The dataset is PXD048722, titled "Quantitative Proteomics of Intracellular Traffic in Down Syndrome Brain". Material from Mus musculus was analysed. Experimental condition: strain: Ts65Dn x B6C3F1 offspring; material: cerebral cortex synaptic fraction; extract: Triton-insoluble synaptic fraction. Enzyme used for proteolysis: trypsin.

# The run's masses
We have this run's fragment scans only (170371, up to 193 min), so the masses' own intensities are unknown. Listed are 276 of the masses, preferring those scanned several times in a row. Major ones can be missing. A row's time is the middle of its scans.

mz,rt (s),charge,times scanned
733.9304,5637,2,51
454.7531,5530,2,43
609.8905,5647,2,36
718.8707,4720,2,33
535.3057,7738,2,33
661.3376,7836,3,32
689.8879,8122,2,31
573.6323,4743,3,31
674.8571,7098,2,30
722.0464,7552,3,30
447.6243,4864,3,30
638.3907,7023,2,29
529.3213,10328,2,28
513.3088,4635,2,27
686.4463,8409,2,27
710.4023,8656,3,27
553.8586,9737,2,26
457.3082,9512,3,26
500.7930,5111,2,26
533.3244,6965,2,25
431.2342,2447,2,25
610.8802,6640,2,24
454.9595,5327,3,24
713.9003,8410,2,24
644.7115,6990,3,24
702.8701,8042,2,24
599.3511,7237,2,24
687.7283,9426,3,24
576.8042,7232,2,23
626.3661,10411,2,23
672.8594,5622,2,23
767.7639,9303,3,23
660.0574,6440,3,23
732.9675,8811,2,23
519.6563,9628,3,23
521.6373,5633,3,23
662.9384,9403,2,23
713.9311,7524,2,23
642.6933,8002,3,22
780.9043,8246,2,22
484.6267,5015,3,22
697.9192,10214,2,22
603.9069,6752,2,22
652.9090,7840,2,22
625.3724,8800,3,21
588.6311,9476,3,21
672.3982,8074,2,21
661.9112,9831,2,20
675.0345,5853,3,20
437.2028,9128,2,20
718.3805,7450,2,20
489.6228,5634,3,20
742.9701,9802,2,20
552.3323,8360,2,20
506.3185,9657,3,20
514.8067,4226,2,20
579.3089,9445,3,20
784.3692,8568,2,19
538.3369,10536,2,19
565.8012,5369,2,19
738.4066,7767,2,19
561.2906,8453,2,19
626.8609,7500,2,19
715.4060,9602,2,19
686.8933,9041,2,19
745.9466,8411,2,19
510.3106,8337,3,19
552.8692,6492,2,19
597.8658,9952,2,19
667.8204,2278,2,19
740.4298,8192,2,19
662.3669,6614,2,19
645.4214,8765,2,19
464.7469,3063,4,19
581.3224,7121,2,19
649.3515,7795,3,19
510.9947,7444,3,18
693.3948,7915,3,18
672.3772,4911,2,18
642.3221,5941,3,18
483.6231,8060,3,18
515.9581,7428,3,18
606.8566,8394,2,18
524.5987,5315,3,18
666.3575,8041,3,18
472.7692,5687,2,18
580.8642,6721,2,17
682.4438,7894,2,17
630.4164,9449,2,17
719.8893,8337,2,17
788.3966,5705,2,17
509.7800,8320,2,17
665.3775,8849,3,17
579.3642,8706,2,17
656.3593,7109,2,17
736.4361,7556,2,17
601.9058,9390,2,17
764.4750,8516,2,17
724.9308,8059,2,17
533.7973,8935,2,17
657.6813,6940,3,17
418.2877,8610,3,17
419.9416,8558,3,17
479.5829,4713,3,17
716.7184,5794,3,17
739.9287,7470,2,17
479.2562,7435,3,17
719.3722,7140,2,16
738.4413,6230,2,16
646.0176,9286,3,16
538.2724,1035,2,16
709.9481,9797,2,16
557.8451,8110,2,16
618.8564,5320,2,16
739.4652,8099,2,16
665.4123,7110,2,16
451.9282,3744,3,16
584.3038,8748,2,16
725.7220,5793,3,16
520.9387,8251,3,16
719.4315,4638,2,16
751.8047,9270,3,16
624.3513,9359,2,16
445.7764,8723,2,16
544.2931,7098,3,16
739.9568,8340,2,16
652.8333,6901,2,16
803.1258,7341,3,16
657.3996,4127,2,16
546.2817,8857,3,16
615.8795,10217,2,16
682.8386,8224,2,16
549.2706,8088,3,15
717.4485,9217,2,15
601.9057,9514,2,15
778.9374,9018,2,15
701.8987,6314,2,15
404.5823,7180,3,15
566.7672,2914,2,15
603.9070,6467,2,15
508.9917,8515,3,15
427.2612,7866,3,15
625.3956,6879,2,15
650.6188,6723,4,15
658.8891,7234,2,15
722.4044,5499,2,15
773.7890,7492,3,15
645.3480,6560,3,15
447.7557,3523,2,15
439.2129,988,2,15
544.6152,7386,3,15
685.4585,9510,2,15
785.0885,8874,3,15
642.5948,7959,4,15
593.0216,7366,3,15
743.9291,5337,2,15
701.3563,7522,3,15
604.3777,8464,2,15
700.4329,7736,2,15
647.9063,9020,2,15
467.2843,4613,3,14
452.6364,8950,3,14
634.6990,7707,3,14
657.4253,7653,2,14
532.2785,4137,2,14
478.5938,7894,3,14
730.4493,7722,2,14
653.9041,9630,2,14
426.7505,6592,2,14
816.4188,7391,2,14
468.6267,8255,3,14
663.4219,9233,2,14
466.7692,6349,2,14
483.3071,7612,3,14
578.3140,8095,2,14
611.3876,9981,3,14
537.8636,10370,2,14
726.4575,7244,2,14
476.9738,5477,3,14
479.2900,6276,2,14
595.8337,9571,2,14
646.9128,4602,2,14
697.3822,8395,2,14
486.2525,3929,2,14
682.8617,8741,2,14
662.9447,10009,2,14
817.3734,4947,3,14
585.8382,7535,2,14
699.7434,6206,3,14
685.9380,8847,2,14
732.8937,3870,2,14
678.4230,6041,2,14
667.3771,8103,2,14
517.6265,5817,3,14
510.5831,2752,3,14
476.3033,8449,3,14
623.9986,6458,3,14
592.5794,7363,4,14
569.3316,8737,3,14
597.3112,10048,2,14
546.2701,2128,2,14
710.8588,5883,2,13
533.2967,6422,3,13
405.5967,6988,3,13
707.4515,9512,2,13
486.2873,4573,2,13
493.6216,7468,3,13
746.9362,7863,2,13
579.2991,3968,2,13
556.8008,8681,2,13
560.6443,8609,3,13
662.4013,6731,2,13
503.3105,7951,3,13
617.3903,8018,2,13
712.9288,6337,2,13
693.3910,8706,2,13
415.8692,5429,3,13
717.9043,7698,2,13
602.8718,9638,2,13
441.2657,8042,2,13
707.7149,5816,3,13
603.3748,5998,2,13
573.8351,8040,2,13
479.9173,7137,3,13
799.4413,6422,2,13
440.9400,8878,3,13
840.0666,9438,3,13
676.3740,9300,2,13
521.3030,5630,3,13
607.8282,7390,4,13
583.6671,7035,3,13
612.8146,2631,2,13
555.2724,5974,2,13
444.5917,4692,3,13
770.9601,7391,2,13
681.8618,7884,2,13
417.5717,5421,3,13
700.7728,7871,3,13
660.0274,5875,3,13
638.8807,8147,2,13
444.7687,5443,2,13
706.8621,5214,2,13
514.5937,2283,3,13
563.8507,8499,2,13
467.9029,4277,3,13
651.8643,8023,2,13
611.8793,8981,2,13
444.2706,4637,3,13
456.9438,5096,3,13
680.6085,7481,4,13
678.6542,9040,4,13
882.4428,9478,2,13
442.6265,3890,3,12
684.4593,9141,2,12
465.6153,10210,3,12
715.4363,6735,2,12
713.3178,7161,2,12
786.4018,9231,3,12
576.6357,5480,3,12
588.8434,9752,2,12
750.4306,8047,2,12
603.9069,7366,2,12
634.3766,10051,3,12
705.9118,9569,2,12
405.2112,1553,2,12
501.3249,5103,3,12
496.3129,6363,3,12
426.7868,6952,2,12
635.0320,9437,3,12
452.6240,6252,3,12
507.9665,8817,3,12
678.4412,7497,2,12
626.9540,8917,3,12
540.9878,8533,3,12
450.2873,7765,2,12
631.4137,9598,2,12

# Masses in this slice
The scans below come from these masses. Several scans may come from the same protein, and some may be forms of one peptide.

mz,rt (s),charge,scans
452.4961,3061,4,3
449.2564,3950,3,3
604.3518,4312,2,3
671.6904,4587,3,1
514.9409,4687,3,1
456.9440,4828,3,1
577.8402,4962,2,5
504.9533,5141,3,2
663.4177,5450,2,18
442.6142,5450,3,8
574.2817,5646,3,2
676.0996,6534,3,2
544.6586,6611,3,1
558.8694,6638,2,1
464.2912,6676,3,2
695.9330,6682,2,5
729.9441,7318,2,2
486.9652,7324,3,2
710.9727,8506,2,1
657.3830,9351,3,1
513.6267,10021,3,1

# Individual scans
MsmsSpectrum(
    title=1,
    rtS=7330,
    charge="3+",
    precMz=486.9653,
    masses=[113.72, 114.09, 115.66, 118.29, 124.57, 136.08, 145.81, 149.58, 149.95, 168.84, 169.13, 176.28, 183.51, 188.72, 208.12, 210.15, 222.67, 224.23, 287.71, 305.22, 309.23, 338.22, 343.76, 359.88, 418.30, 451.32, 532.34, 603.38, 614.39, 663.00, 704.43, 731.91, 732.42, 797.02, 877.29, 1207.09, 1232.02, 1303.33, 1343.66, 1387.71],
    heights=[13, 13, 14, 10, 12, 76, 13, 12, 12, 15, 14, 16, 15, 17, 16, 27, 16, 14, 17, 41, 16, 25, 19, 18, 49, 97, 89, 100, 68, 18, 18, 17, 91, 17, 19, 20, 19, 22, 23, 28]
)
Identified fragments: {"y1": 451.32, "y2": 614.39, "b1": 418.30, "b2": 532.34, "b3": 603.38, "b4": 732.42, "a4": 704.43, "imm. Y": 136.08, "tag ion": 305.22}
Proposed sequence: (+304.21)-LNAELYK(+304.21) [98%]
Source protein: a variant or close relative of MICOS complex subunit Mic25 (Chchd6, Q91VN4)

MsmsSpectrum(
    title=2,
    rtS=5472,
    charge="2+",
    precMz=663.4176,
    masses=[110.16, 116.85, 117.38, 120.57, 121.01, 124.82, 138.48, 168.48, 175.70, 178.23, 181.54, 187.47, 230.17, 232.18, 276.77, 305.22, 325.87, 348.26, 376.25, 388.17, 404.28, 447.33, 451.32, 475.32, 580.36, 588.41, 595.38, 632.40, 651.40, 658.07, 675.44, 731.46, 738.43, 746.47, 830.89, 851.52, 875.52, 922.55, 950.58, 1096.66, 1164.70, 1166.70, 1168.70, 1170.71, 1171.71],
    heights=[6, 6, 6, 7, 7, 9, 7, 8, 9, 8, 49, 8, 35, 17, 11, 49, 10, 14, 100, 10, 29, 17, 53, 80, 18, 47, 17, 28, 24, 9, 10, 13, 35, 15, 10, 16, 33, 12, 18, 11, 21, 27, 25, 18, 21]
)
Identified fragments: {"y1": 451.32, "y2": 580.36, "y3": 651.40, "y4": 738.43, "y5": 851.52, "y6": 950.58, "b1": 376.25, "b2": 475.32, "b3": 588.41, "b4": 675.44, "b5": 746.47, "b6": 875.52, "a1": 348.26, "a2": 447.33, "tag ion": 305.22}
Proposed sequence: (+304.21)-AVLSAEK(+304.21) [99%]
Source protein: Serpin H1 (Serpinh1, P19324) (or a close relative)
Looks chimeric with: (+304.21)-VVEVGSK(+304.21) [z=2] - y3 595.38, b3 632.40, b4 731.46, y6 922.55

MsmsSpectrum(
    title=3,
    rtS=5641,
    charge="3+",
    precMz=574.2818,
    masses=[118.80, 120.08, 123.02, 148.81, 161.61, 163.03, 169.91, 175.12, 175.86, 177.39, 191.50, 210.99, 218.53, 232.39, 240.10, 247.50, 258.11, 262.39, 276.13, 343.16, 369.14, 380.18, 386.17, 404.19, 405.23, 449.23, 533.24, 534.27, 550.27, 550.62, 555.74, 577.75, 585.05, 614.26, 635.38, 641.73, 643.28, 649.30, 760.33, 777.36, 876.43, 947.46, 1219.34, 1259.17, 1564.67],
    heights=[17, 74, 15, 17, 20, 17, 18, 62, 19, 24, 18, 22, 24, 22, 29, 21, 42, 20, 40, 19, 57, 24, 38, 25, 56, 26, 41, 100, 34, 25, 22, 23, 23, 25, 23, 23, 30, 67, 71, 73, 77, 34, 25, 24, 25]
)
Identified fragments: {"y1": 175.12, "y3": 405.23, "y4": 534.27, "y5": 649.30, "y6": 777.36, "y7": 876.43, "y8": 947.46, "b2": 276.13, "b3": 404.19, "b4": 533.24, "y6-NH3": 760.33, "y6-H2O^2": 380.18, "b5-H2O": 643.28, "internal-QE-H2O": 240.10, "internal-QE": 258.11, "internal-VQD": 343.16, "internal-QQE": 386.17, "imm. F": 120.08}
Proposed sequence: FQQEQLAVQDEMVR [99%]
Source protein: MICOS complex subunit Mic25 (Chchd6, Q91VN4)

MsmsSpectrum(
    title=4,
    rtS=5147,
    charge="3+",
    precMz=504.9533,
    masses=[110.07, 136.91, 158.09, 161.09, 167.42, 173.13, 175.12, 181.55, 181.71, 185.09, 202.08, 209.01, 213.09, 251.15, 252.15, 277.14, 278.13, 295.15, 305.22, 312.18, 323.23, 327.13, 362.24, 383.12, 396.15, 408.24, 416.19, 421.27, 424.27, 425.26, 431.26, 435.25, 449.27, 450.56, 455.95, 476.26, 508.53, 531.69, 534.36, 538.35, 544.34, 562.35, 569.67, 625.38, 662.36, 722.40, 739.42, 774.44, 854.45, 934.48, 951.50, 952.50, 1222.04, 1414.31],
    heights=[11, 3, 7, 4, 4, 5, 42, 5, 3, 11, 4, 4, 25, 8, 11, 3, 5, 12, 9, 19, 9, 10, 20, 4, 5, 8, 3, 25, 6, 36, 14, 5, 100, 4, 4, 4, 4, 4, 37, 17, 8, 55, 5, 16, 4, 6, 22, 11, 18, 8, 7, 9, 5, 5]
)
Identified fragments: {"y1": 175.12, "y2": 312.18, "y3": 425.26, "y4": 538.35, "y5": 625.38, "y6": 739.42, "y7": 854.45, "y8": 951.50, "y8^2": 476.26, "b1": 362.24, "b2": 449.27, "b3": 562.35, "b5": 774.44, "y1-NH3": 158.09, "y2-NH3": 295.15, "y3-NH3": 408.24, "y6-NH3": 722.40, "y8-NH3": 934.48, "b2-H2O": 431.26, "b3-H2O": 544.34, "a2": 421.27, "a3": 534.36, "internal-PD-CO": 185.09, "internal-NS": 202.08, "internal-PD": 213.09, "internal-LH": 251.15, "internal-PDN": 327.13, "imm. H": 110.07, "tag ion": 305.22}
Proposed sequence: (+304.21)-GSLPDNSILHR [99%]
Source protein: Sorbin and SH3 domain-containing protein 2 (Sorbs2, Q3UTJ2)

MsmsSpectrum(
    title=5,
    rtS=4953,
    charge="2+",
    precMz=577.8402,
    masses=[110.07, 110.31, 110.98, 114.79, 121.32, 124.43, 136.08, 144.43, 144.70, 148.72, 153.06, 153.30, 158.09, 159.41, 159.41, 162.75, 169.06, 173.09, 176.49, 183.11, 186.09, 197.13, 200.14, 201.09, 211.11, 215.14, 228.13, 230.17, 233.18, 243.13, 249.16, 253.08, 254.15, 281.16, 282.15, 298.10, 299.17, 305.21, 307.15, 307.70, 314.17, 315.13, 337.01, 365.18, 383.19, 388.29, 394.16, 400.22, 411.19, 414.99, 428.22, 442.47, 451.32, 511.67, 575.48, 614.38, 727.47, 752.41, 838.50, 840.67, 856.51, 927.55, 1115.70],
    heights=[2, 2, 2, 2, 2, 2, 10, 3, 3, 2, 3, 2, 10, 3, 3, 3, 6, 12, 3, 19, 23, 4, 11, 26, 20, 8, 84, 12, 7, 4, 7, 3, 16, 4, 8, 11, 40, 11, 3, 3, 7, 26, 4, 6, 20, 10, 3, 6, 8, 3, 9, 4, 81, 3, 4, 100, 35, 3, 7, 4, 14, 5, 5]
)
Compared with scan 1, this peptide measures about 304.21 Da lighter. Recurring here: scan 1's y1 and y2. Shifted by that mass: that scan's b2 to 228.13, b3 to 299.17, b4 to 428.22.
Identified fragments: {"y1": 451.32, "y2": 614.38, "y3": 727.47, "y4": 856.51, "y5": 927.55, "b2": 228.13, "b3": 299.17, "b4": 428.22, "y4-H2O": 838.50, "b2-NH3": 211.11, "b3-H2O": 281.16, "b3-NH3": 282.15, "b4-NH3": 411.19, "a2": 200.14, "a4": 400.22, "internal-NA-CO": 158.09, "internal-AE-CO": 173.09, "internal-NA": 186.09, "internal-AE": 201.09, "internal-EL-CO": 215.14, "internal-EL": 243.13, "internal-AEL": 314.17, "internal-NAE": 315.13, "imm. Y": 136.08, "tag ion": 305.21}
Proposed sequence: LNAELYK(+304.21) [98%]
Source protein: a variant or close relative of MICOS complex subunit Mic25 (Chchd6, Q91VN4)

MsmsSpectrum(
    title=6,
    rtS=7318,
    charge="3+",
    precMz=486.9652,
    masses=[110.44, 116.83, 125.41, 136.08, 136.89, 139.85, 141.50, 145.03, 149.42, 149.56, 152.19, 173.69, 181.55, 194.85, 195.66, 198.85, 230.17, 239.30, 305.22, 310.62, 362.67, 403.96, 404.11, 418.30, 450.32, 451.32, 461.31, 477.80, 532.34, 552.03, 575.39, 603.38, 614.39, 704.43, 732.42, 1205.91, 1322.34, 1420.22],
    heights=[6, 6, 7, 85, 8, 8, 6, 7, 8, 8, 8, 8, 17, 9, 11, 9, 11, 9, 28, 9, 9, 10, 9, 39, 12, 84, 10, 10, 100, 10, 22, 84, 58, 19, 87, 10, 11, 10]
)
Same precursor as scan 1 and at about the same time. Shared peaks include that scan's b1, b2, b3, b4, y1 and y2.
Identified fragments: {"y1": 451.32, "y2": 614.39, "b1": 418.30, "b2": 532.34, "b3": 603.38, "b4": 732.42, "a3": 575.39, "a4": 704.43, "imm. Y": 136.08, "tag ion": 305.22}
Proposed sequence: (+304.21)-LNAELYK(+304.21) [98%]
Source protein: a variant or close relative of MICOS complex subunit Mic25 (Chchd6, Q91VN4)

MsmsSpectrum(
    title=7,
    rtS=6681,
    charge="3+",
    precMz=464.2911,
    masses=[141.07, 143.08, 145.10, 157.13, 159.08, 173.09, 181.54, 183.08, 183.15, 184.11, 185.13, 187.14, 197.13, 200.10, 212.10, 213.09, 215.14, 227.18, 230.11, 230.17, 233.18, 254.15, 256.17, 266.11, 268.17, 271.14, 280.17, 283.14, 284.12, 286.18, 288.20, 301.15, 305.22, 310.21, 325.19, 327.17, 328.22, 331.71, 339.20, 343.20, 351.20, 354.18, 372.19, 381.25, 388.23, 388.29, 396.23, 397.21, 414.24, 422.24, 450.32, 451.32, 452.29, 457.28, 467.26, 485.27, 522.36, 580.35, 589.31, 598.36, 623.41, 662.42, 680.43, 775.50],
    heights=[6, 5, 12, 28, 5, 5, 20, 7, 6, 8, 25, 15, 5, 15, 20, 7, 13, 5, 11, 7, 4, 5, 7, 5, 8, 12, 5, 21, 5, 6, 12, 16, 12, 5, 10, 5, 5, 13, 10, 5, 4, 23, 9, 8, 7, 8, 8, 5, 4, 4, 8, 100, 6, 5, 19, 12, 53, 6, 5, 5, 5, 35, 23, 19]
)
Identified fragments: {"y1": 451.32, "y2": 522.36, "y3": 623.41, "y4": 680.43, "b2": 185.13, "b3": 256.17, "b5": 485.27, "b6": 598.36, "y4-H2O": 662.42, "y4-H2O^2": 331.71, "y5-H2O": 775.50, "b5-H2O": 467.26, "b6-H2O": 580.35, "a2": 157.13, "a5": 457.28, "internal-GT-H2O": 141.07, "internal-AA": 143.08, "internal-TA-CO": 145.10, "internal-GT": 159.08, "internal-TA": 173.09, "internal-TL-CO": 187.14, "internal-TL-H2O": 197.13, "internal-AQ": 200.10, "internal-QT-H2O": 212.10, "internal-TL": 215.14, "internal-LL": 227.18, "internal-QT": 230.11, "internal-AAQ": 271.14, "internal-AQT-H2O": 283.14, "internal-AQT": 301.15, "internal-TLL-H2O": 310.21, "internal-QTL-H2O": 325.19, "internal-TLL": 328.22, "internal-QTL": 343.20, "internal-AAQT": 372.19, "internal-AQTL": 414.24, "tag ion": 305.22}
Proposed sequence: IAAQTLLGTAK(+304.21) [99%]
Source protein: Pyrroline-5-carboxylate reductase 3 (Pycr3, Q9DCC4)

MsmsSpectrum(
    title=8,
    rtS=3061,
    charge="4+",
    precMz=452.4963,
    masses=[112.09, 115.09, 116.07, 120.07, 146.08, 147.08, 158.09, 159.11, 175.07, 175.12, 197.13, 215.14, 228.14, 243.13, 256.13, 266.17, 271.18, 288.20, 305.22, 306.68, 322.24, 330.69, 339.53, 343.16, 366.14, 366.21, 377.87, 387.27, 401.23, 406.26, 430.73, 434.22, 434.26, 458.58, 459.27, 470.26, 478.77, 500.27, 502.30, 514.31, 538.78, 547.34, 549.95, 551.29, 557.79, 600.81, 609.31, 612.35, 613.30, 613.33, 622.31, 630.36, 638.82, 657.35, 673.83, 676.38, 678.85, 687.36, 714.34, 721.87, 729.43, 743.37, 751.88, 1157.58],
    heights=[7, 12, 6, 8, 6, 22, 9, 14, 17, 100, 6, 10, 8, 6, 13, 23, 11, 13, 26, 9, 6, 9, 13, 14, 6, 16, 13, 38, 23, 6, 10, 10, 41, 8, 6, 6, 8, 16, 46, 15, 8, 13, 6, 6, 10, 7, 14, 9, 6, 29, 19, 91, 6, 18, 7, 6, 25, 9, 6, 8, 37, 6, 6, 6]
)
Identified fragments: {"y1": 175.12, "y4^2": 266.17, "y5^2": 330.69, "y6^2": 366.21, "y7^2": 430.73, "y8^3": 339.53, "y9^3": 377.87, "y11^2": 687.36, "y11^3": 458.58, "b1": 434.26, "b2": 547.34, "b3": 676.38, "b6^2": 538.78, "b8^2": 638.82, "y1-NH3": 158.09, "y3-NH3": 401.23, "y4-NH3": 514.31, "y8-NH3^2": 500.27, "y9-NH3^2": 557.79, "y10-NH3^2": 622.31, "y11-NH3^2": 678.85, "a1": 406.26, "internal-LE-CO": 215.14, "internal-LE": 243.13, "imm. R-NH3": 112.09, "tag ion": 305.22}
Proposed sequence: (+304.21)-ELEDREAELSRR [99%]
Source protein: MICOS complex subunit Mic25 (Chchd6, Q91VN4)

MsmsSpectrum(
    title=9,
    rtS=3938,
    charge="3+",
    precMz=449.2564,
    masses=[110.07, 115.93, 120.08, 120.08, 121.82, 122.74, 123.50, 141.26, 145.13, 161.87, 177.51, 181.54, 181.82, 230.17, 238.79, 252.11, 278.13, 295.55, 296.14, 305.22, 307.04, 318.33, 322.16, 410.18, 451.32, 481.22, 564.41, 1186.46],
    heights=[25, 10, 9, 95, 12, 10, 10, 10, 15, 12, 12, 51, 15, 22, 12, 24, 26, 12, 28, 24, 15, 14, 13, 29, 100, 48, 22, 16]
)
Identified fragments: {"y1": 451.32, "y2": 564.41, "b3": 296.14, "b4": 410.18, "b5": 481.22, "b3-H2O": 278.13, "internal-HN": 252.11, "imm. H": 110.07, "imm. F": 120.08, "tag ion": 305.22}
Proposed sequence: SAHNAPGFLK(+304.21) [99%]
Source protein: Sorbin and SH3 domain-containing protein 2 (Sorbs2, Q3UTJ2)

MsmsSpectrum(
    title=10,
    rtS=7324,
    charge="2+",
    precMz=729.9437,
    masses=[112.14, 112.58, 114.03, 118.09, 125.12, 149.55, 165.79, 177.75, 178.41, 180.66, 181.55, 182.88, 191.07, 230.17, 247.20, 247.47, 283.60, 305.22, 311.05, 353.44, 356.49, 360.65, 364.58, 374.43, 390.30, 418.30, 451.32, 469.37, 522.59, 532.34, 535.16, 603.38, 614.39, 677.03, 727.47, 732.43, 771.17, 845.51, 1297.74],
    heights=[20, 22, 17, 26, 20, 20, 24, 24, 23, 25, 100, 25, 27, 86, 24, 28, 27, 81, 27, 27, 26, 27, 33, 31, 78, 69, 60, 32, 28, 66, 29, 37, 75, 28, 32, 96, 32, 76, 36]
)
Same neutral mass as scan 6, at another charge and at about the same time. The peaks in common include scan 6's b1, b2, b3, b4, y1 and y2.
Identified fragments: {"y1": 451.32, "y2": 614.39, "y3": 727.47, "b1": 418.30, "b2": 532.34, "b3": 603.38, "b4": 732.43, "b5": 845.51, "a1": 390.30, "tag ion": 305.22}
Proposed sequence: (+304.21)-LNAELYK(+304.21) [99%]
Source protein: a variant or close relative of MICOS complex subunit Mic25 (Chchd6, Q91VN4)

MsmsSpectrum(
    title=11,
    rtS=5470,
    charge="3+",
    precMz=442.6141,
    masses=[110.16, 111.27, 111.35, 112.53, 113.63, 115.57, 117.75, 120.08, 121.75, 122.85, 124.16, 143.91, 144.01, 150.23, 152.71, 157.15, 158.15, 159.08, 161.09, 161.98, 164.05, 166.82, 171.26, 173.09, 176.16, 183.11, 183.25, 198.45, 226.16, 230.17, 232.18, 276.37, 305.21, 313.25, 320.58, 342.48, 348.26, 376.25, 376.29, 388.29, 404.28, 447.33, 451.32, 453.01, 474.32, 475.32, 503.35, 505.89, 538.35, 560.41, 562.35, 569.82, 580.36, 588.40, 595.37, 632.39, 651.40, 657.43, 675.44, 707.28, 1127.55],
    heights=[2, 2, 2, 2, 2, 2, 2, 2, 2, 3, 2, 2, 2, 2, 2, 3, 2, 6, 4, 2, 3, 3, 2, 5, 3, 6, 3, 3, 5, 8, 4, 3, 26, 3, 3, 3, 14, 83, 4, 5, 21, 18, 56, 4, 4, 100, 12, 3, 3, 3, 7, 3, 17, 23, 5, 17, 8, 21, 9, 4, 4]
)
Same neutral mass as scan 2, in a different charge state and at about the same time. Shared peaks include that scan's b1, b2, b3, b4, y1, y2 and y3.
Identified fragments: {"y1": 451.32, "y1^2": 226.16, "y2": 580.36, "y3": 651.40, "b1": 376.25, "b2": 475.32, "b3": 588.40, "b4": 675.44, "y2-H2O": 562.35, "b4-H2O": 657.43, "a1": 348.26, "a2": 447.33, "a3": 560.41, "internal-SA": 159.08, "tag ion": 305.21}
Proposed sequence: (+304.21)-AVLSAEK(+304.21) [95%]
Source protein: Serpin H1 (Serpinh1, P19324) (or a close relative)

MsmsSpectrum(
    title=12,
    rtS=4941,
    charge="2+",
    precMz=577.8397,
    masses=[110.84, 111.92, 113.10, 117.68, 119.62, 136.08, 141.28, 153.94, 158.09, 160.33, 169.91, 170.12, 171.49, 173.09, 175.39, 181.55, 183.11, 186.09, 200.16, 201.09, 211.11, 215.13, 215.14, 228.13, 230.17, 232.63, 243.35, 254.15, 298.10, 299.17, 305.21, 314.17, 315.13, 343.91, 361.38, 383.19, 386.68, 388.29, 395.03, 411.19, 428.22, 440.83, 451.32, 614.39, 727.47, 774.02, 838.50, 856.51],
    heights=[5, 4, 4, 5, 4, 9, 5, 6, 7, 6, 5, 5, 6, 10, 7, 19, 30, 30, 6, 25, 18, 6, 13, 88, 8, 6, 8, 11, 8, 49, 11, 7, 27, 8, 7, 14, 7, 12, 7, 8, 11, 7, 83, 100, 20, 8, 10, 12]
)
Same precursor as scan 5 and at about the same time. Shared peaks include scan 5's b2, b3, b4, y1, y2, y3 and y4.
Identified fragments: {"y1": 451.32, "y2": 614.39, "y3": 727.47, "y4": 856.51, "b2": 228.13, "b3": 299.17, "b4": 428.22, "y4-H2O": 838.50, "b2-NH3": 211.11, "b4-NH3": 411.19, "internal-NA-CO": 158.09, "internal-AE-CO": 173.09, "internal-NA": 186.09, "internal-AE": 201.09, "internal-AEL": 314.17, "internal-NAE": 315.13, "imm. Y": 136.08, "tag ion": 305.21}
Proposed sequence: LNAELYK(+304.21) [98%]
Source protein: a variant or close relative of MICOS complex subunit Mic25 (Chchd6, Q91VN4)

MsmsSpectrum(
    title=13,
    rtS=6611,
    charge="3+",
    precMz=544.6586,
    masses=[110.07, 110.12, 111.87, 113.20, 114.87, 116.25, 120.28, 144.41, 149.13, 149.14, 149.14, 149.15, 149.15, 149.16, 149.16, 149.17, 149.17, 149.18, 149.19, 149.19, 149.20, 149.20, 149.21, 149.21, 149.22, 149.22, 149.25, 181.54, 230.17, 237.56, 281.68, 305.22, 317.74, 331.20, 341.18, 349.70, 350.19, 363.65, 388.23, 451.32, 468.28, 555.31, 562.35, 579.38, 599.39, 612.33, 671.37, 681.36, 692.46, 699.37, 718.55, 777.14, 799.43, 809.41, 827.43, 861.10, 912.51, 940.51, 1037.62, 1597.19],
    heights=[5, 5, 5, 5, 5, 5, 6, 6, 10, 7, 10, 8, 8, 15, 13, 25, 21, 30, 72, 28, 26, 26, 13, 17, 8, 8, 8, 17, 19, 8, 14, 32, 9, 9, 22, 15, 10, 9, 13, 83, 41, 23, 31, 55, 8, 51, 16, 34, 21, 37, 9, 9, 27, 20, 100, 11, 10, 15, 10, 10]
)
Identified fragments: {"y1": 451.32, "y2": 579.38, "y3": 692.46, "b1": 468.28, "b2": 555.31, "b3": 612.33, "b4": 699.37, "b5": 827.43, "b6": 940.51, "y2-NH3": 562.35, "y2-NH3^2": 281.68, "b4-H2O": 681.36, "b5-H2O": 809.41, "a4": 671.37, "a5": 799.43, "a6": 912.51, "tag ion": 305.22}
Proposed sequence: (+304.21)-YSGSQLLQK(+304.21) [99%]
Source protein: Voltage-dependent calcium channel subunit alpha-2/delta-3 (Cacna2d3, Q9Z1L5)

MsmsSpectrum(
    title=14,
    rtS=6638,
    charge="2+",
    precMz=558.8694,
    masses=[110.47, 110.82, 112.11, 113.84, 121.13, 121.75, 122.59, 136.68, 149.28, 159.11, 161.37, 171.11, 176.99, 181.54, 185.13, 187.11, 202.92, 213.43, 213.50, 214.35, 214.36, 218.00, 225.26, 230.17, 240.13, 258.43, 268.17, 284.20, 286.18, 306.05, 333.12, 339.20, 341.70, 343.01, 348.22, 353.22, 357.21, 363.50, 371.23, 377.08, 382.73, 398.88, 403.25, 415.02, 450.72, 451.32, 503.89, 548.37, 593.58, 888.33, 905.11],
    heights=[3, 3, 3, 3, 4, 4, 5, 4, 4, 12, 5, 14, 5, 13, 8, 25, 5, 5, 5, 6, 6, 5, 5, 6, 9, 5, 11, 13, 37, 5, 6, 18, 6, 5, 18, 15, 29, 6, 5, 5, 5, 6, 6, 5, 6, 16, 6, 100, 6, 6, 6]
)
Identified fragments: {"y1": 451.32, "y2": 548.37, "b2": 187.11, "b3": 286.18, "b4": 357.21, "b3-H2O": 268.17, "b4-H2O": 339.20, "a2": 159.11, "internal-VA": 171.11, "internal-AL": 185.13, "internal-VAL": 284.20}
Proposed sequence: SVVALVPK(+304.21) [95%]
Source protein: Plexin-A2 (Plxna2, P70207)

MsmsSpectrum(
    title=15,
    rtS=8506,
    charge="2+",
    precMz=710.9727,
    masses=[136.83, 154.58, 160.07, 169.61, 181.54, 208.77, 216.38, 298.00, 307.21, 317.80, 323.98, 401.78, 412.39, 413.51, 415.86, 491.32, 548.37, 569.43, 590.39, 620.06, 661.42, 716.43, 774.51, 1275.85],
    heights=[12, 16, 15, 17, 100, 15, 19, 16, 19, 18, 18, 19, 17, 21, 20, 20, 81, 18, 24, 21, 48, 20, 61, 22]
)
Relative to scan 14, this peptide measures about 304.21 Da heavier. The peaks in common include scan 14's y2. Moved by the same mass: scan 14's b2 to 491.32, b3 to 590.39, b4 to 661.42.
Identified fragments: {"y2": 548.37, "b2": 491.32, "b3": 590.39, "b4": 661.42, "b5": 774.51}
Proposed sequence: (+304.21)-SVVALVPK(+304.21) [99%]
Source protein: Plexin-A2 (Plxna2, P70207)

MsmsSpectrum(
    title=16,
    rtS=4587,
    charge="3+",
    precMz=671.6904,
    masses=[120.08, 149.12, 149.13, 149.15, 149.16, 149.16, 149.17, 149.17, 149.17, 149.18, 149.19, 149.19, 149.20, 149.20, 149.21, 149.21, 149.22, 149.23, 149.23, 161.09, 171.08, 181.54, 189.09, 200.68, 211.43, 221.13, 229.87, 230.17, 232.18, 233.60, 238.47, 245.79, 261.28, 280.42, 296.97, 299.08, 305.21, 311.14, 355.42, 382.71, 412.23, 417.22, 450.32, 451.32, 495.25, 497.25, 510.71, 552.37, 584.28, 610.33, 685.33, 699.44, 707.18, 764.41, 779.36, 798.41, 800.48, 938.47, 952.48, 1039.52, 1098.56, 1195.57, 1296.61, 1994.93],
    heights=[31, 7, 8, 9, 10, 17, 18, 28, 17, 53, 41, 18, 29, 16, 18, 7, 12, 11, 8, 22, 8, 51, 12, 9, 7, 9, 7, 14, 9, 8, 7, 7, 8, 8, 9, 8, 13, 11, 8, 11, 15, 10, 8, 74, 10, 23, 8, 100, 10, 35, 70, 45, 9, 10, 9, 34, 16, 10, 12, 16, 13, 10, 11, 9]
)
Identified fragments: {"y1": 451.32, "y2": 552.37, "y3": 699.44, "y4": 800.48, "b2": 189.09, "b7": 685.33, "b8": 798.41, "b10": 952.48, "b11": 1039.52, "b2-H2O": 171.08, "b13-H2O": 1195.57, "b14-H2O": 1296.61, "a2": 161.09, "internal-PGRAD": 497.25, "internal-PGRADL": 610.33, "imm. F": 120.08, "tag ion": 305.21}
Proposed sequence: TSPGRADLPGSSSTFTK(+304.21) [99%]
Source protein: Sorbin and SH3 domain-containing protein 2 (Sorbs2, Q3UTJ2)

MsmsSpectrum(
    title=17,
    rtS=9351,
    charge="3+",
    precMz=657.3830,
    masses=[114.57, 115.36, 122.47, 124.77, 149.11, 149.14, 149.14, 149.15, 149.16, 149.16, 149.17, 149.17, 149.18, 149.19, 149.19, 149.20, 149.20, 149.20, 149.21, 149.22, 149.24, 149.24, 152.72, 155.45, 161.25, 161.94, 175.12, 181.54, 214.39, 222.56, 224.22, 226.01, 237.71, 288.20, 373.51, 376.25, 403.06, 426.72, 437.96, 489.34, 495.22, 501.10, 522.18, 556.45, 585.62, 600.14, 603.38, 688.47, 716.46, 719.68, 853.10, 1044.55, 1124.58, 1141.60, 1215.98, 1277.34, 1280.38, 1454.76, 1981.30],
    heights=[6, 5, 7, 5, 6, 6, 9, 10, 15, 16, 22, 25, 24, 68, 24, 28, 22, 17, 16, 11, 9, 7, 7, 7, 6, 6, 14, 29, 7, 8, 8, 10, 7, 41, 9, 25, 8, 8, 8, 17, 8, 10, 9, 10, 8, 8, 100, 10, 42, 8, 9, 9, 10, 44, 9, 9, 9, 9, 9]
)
Identified fragments: {"y1": 175.12, "y2": 288.20, "y9": 1044.55, "y10": 1141.60, "b1": 376.25, "b2": 489.34, "b3": 603.38, "b4": 716.46, "y10-NH3": 1124.58, "a4": 688.47}
Proposed sequence: (+304.21)-AINLLPANTQINDIR [99%]
Source protein: Vam6/Vps39-like protein (Vps39, Q8R5L3)

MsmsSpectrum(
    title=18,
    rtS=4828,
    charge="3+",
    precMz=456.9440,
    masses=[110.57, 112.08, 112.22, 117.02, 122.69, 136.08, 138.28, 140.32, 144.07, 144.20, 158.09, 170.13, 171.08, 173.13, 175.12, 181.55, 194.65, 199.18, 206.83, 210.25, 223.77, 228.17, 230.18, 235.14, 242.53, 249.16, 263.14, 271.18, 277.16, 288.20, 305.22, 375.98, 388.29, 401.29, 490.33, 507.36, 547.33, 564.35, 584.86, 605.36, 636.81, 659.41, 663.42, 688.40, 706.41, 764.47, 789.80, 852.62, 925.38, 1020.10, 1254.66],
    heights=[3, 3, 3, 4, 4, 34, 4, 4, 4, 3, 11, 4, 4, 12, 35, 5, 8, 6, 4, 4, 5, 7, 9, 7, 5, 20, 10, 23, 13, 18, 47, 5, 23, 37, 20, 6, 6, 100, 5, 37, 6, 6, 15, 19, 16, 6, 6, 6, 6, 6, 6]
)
Identified fragments: {"y1": 175.12, "y2": 288.20, "y3": 401.29, "y4": 564.35, "y5": 663.42, "y6": 764.47, "b2": 490.33, "b3": 605.36, "b4": 706.41, "y1-NH3": 158.09, "y2-NH3": 271.18, "y4-NH3": 547.33, "b4-H2O": 688.40, "internal-VY-CO": 235.14, "internal-YI-CO": 249.16, "internal-VY": 263.14, "internal-YI": 277.16, "imm. Y": 136.08, "tag ion": 305.22}
Proposed sequence: K(+304.21)GDTVYILR [95%]
Source protein: Sorbin and SH3 domain-containing protein 2 (Sorbs2, Q3UTJ2)

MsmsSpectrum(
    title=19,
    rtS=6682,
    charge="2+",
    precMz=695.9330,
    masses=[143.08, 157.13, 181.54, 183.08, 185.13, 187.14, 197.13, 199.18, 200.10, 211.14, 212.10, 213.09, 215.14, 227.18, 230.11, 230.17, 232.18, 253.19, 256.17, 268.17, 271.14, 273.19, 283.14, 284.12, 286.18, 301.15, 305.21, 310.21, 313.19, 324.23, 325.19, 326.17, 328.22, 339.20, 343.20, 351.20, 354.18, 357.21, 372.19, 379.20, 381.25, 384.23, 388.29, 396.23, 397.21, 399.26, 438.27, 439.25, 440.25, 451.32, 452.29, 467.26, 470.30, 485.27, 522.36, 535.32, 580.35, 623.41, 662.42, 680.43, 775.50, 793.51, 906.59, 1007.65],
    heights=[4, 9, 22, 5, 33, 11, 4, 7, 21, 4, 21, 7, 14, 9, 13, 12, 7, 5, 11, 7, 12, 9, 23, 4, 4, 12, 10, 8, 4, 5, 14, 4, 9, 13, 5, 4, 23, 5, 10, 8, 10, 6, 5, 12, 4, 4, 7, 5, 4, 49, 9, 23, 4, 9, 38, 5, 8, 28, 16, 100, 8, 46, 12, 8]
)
The same neutral mass as scan 7, in a different charge state and at about the same time. Recurring here: that scan's b2, b3, b5, y1, y2, y3 and y4.
Identified fragments: {"y1": 451.32, "y2": 522.36, "y3": 623.41, "y4": 680.43, "y5": 793.51, "y6": 906.59, "y7": 1007.65, "b2": 185.13, "b3": 256.17, "b4": 384.23, "b5": 485.27, "y4-H2O": 662.42, "y5-H2O": 775.50, "b5-H2O": 467.26, "b6-H2O": 580.35, "a2": 157.13, "internal-AA": 143.08, "internal-TL-CO": 187.14, "internal-TL-H2O": 197.13, "internal-LL-CO": 199.18, "internal-AQ": 200.10, "internal-QT-H2O": 212.10, "internal-TL": 215.14, "internal-LL": 227.18, "internal-QT": 230.11, "internal-AAQ": 271.14, "internal-AQT-H2O": 283.14, "internal-AQT": 301.15, "internal-TLL-H2O": 310.21, "internal-QTL-H2O": 325.19, "internal-TLL": 328.22, "internal-QTL": 343.20, "internal-AAQT": 372.19, "tag ion": 305.21}
Proposed sequence: IAAQTLLGTAK(+304.21) [99%]
Source protein: Pyrroline-5-carboxylate reductase 3 (Pycr3, Q9DCC4)

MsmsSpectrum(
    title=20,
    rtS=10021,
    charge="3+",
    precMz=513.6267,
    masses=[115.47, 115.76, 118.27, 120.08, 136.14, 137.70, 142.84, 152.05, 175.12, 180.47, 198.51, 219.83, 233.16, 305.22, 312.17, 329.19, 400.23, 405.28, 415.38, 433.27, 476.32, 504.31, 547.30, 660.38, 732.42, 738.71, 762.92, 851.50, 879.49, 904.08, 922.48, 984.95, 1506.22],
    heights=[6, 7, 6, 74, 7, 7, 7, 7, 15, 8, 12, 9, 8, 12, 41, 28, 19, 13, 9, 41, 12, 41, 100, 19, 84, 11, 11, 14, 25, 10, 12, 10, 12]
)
Identified fragments: {"y1": 175.12, "y3": 329.19, "y4": 400.23, "y5": 547.30, "y6": 660.38, "y8": 922.48, "b1": 433.27, "b2": 504.31, "b4": 732.42, "b5": 879.49, "y3-NH3": 312.17, "a1": 405.28, "a2": 476.32, "a5": 851.50, "imm. F": 120.08, "tag ion": 305.22}
Proposed sequence: (+304.21)-QALDFIFAPGR [99%]
Source protein: Aspartate beta-hydroxylase domain-containing protein 2 (Asphd2, Q80VP9)

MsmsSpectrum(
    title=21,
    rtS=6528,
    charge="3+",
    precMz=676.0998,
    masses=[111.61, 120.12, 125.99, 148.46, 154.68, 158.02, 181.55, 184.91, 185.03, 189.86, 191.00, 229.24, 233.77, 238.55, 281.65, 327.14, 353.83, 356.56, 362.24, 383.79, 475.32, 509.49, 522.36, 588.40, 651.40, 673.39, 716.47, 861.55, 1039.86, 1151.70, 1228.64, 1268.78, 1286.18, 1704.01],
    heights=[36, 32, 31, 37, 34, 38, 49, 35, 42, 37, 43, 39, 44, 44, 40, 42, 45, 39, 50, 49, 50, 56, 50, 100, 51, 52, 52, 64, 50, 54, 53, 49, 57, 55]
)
Identified fragments: {"y2": 522.36, "y3": 651.40, "b1": 362.24, "b2": 475.32, "b3": 588.40, "b4": 716.47}
Proposed sequence: (+304.21)-GLIQAGK(+304.21)VEAK(+304.21) [90%]
Source protein: Pyrroline-5-carboxylate reductase 3 (Pycr3, Q9DCC4)

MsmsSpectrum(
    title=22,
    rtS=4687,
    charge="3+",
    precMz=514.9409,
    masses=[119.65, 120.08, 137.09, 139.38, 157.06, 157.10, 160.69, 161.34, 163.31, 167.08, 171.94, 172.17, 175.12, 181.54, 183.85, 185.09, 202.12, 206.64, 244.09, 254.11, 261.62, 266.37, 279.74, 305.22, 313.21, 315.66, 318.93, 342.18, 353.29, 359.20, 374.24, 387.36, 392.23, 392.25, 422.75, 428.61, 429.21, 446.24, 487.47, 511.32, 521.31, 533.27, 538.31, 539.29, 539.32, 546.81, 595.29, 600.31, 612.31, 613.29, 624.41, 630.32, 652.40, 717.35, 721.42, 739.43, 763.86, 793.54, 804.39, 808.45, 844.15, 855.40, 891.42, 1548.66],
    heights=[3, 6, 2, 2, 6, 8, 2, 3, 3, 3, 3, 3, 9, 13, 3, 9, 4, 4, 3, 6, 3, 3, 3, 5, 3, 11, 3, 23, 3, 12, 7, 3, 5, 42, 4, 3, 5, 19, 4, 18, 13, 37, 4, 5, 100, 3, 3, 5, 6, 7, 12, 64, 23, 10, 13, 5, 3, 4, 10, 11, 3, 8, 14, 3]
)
Identified fragments: {"y1": 175.12, "y3": 359.20, "y4": 446.24, "y5": 533.27, "y6": 630.32, "y6^2": 315.66, "y7": 717.35, "y8": 804.39, "y9": 891.42, "b1": 392.25, "b2": 539.32, "b3": 652.40, "b4": 739.43, "y3-NH3": 342.18, "y4-NH3": 429.21, "y6-H2O": 612.31, "y6-NH3": 613.29, "b2-H2O": 521.31, "b4-H2O": 721.42, "b5-H2O": 808.45, "a2": 511.32, "a3": 624.41, "internal-SP-CO": 157.10, "internal-SP-H2O": 167.08, "internal-SP": 185.09, "imm. F": 120.08, "tag ion": 305.22}
Proposed sequence: (+304.21)-SFISSSPSSPSR [99%]
Source protein: Sorbin and SH3 domain-containing protein 2 (Sorbs2, Q3UTJ2)

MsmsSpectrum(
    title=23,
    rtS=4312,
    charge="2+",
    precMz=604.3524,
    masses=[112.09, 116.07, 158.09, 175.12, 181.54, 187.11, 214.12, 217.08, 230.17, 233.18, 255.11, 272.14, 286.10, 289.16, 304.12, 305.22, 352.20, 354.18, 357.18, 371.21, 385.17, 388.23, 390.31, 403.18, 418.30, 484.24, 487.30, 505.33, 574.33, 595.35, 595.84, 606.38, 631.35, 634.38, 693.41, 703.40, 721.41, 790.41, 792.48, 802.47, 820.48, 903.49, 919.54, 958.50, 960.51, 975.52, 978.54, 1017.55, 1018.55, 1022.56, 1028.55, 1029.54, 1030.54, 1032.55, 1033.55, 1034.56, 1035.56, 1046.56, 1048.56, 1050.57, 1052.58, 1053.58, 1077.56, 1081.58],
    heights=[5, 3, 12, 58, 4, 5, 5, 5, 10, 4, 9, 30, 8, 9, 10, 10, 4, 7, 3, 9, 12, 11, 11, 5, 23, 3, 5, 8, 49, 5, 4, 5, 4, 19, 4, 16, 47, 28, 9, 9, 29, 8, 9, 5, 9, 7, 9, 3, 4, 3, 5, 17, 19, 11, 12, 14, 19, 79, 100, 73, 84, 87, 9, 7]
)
Identified fragments: {"y1": 175.12, "y2": 289.16, "y3": 388.23, "y4": 487.30, "y5": 574.33, "y7": 790.41, "b1": 418.30, "b2": 505.33, "b3": 634.38, "b4": 721.41, "b5": 820.48, "b6": 919.54, "y1-NH3": 158.09, "y2-NH3": 272.14, "y3-NH3": 371.21, "b4-H2O": 703.40, "b5-H2O": 802.47, "a1": 390.31, "a3": 606.38, "a4": 693.41, "a5": 792.48, "prec-H2O^2": 595.35, "prec-NH3^2": 595.84, "internal-SES-H2O": 286.10, "internal-SES": 304.12, "internal-SESV": 403.18, "imm. R-NH3": 112.09, "tag ion": 305.22}
Proposed sequence: (+304.21)-LSESVVNR [99%]
Source protein: MICOS complex subunit Mic25 (Chchd6, Q91VN4)

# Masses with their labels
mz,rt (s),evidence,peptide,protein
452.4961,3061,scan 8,(+304.21)-ELEDREAELSRR,Chchd6
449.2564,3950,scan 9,SAHNAPGFLK(+304.21),Sorbs2
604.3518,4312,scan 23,(+304.21)-LSESVVNR,Chchd6
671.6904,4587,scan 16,TSPGRADLPGSSSTFTK(+304.21),Sorbs2
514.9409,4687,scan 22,(+304.21)-SFISSSPSSPSR,Sorbs2
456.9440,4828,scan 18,K(+304.21)GDTVYILR,Sorbs2
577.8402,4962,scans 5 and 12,LNAELYK(+304.21),a variant or close relative of Chchd6
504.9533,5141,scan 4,(+304.21)-GSLPDNSILHR,Sorbs2
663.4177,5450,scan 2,(+304.21)-AVLSAEK(+304.21),Serpinh1 (or a close relative)
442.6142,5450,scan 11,(+304.21)-AVLSAEK(+304.21),Serpinh1 (or a close relative)
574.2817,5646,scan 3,FQQEQLAVQDEMVR,Chchd6
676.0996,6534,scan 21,(+304.21)-GLIQAGK(+304.21)VEAK(+304.21),Pycr3
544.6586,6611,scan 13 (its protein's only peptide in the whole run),(+304.21)-YSGSQLLQK(+304.21),Cacna2d3 (rests on one peptide)
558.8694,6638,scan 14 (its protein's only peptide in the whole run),SVVALVPK(+304.21),Plxna2 (rests on one peptide)
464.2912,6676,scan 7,IAAQTLLGTAK(+304.21),Pycr3
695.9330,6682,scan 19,IAAQTLLGTAK(+304.21),Pycr3
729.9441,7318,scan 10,(+304.21)-LNAELYK(+304.21),a variant or close relative of Chchd6
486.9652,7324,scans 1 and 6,(+304.21)-LNAELYK(+304.21),a variant or close relative of Chchd6
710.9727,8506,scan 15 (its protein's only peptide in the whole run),(+304.21)-SVVALVPK(+304.21),Plxna2 (rests on one peptide)
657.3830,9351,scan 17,(+304.21)-AINLLPANTQINDIR,Vps39
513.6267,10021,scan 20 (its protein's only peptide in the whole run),(+304.21)-QALDFIFAPGR,Asphd2 (rests on one peptide)

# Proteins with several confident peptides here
- Scans 1, 3, 5, 6, 8, 10, 12 and 23: 4 peptides of MICOS complex subunit Mic25 (Chchd6, Q91VN4) or of its close relatives.
- Scans 4, 9, 16, 18 and 22: 5 peptides of Sorbin and SH3 domain-containing protein 2 (Sorbs2, Q3UTJ2). These scans cover residues 357-385, 522-531, 828-838 and 966-974 of its 1180 residues.
- Scans 7, 19 and 21: 2 peptides of Pyrroline-5-carboxylate reductase 3 (Pycr3, Q9DCC4). These scans cover residues 26-36 and 208-218 of its 274 residues.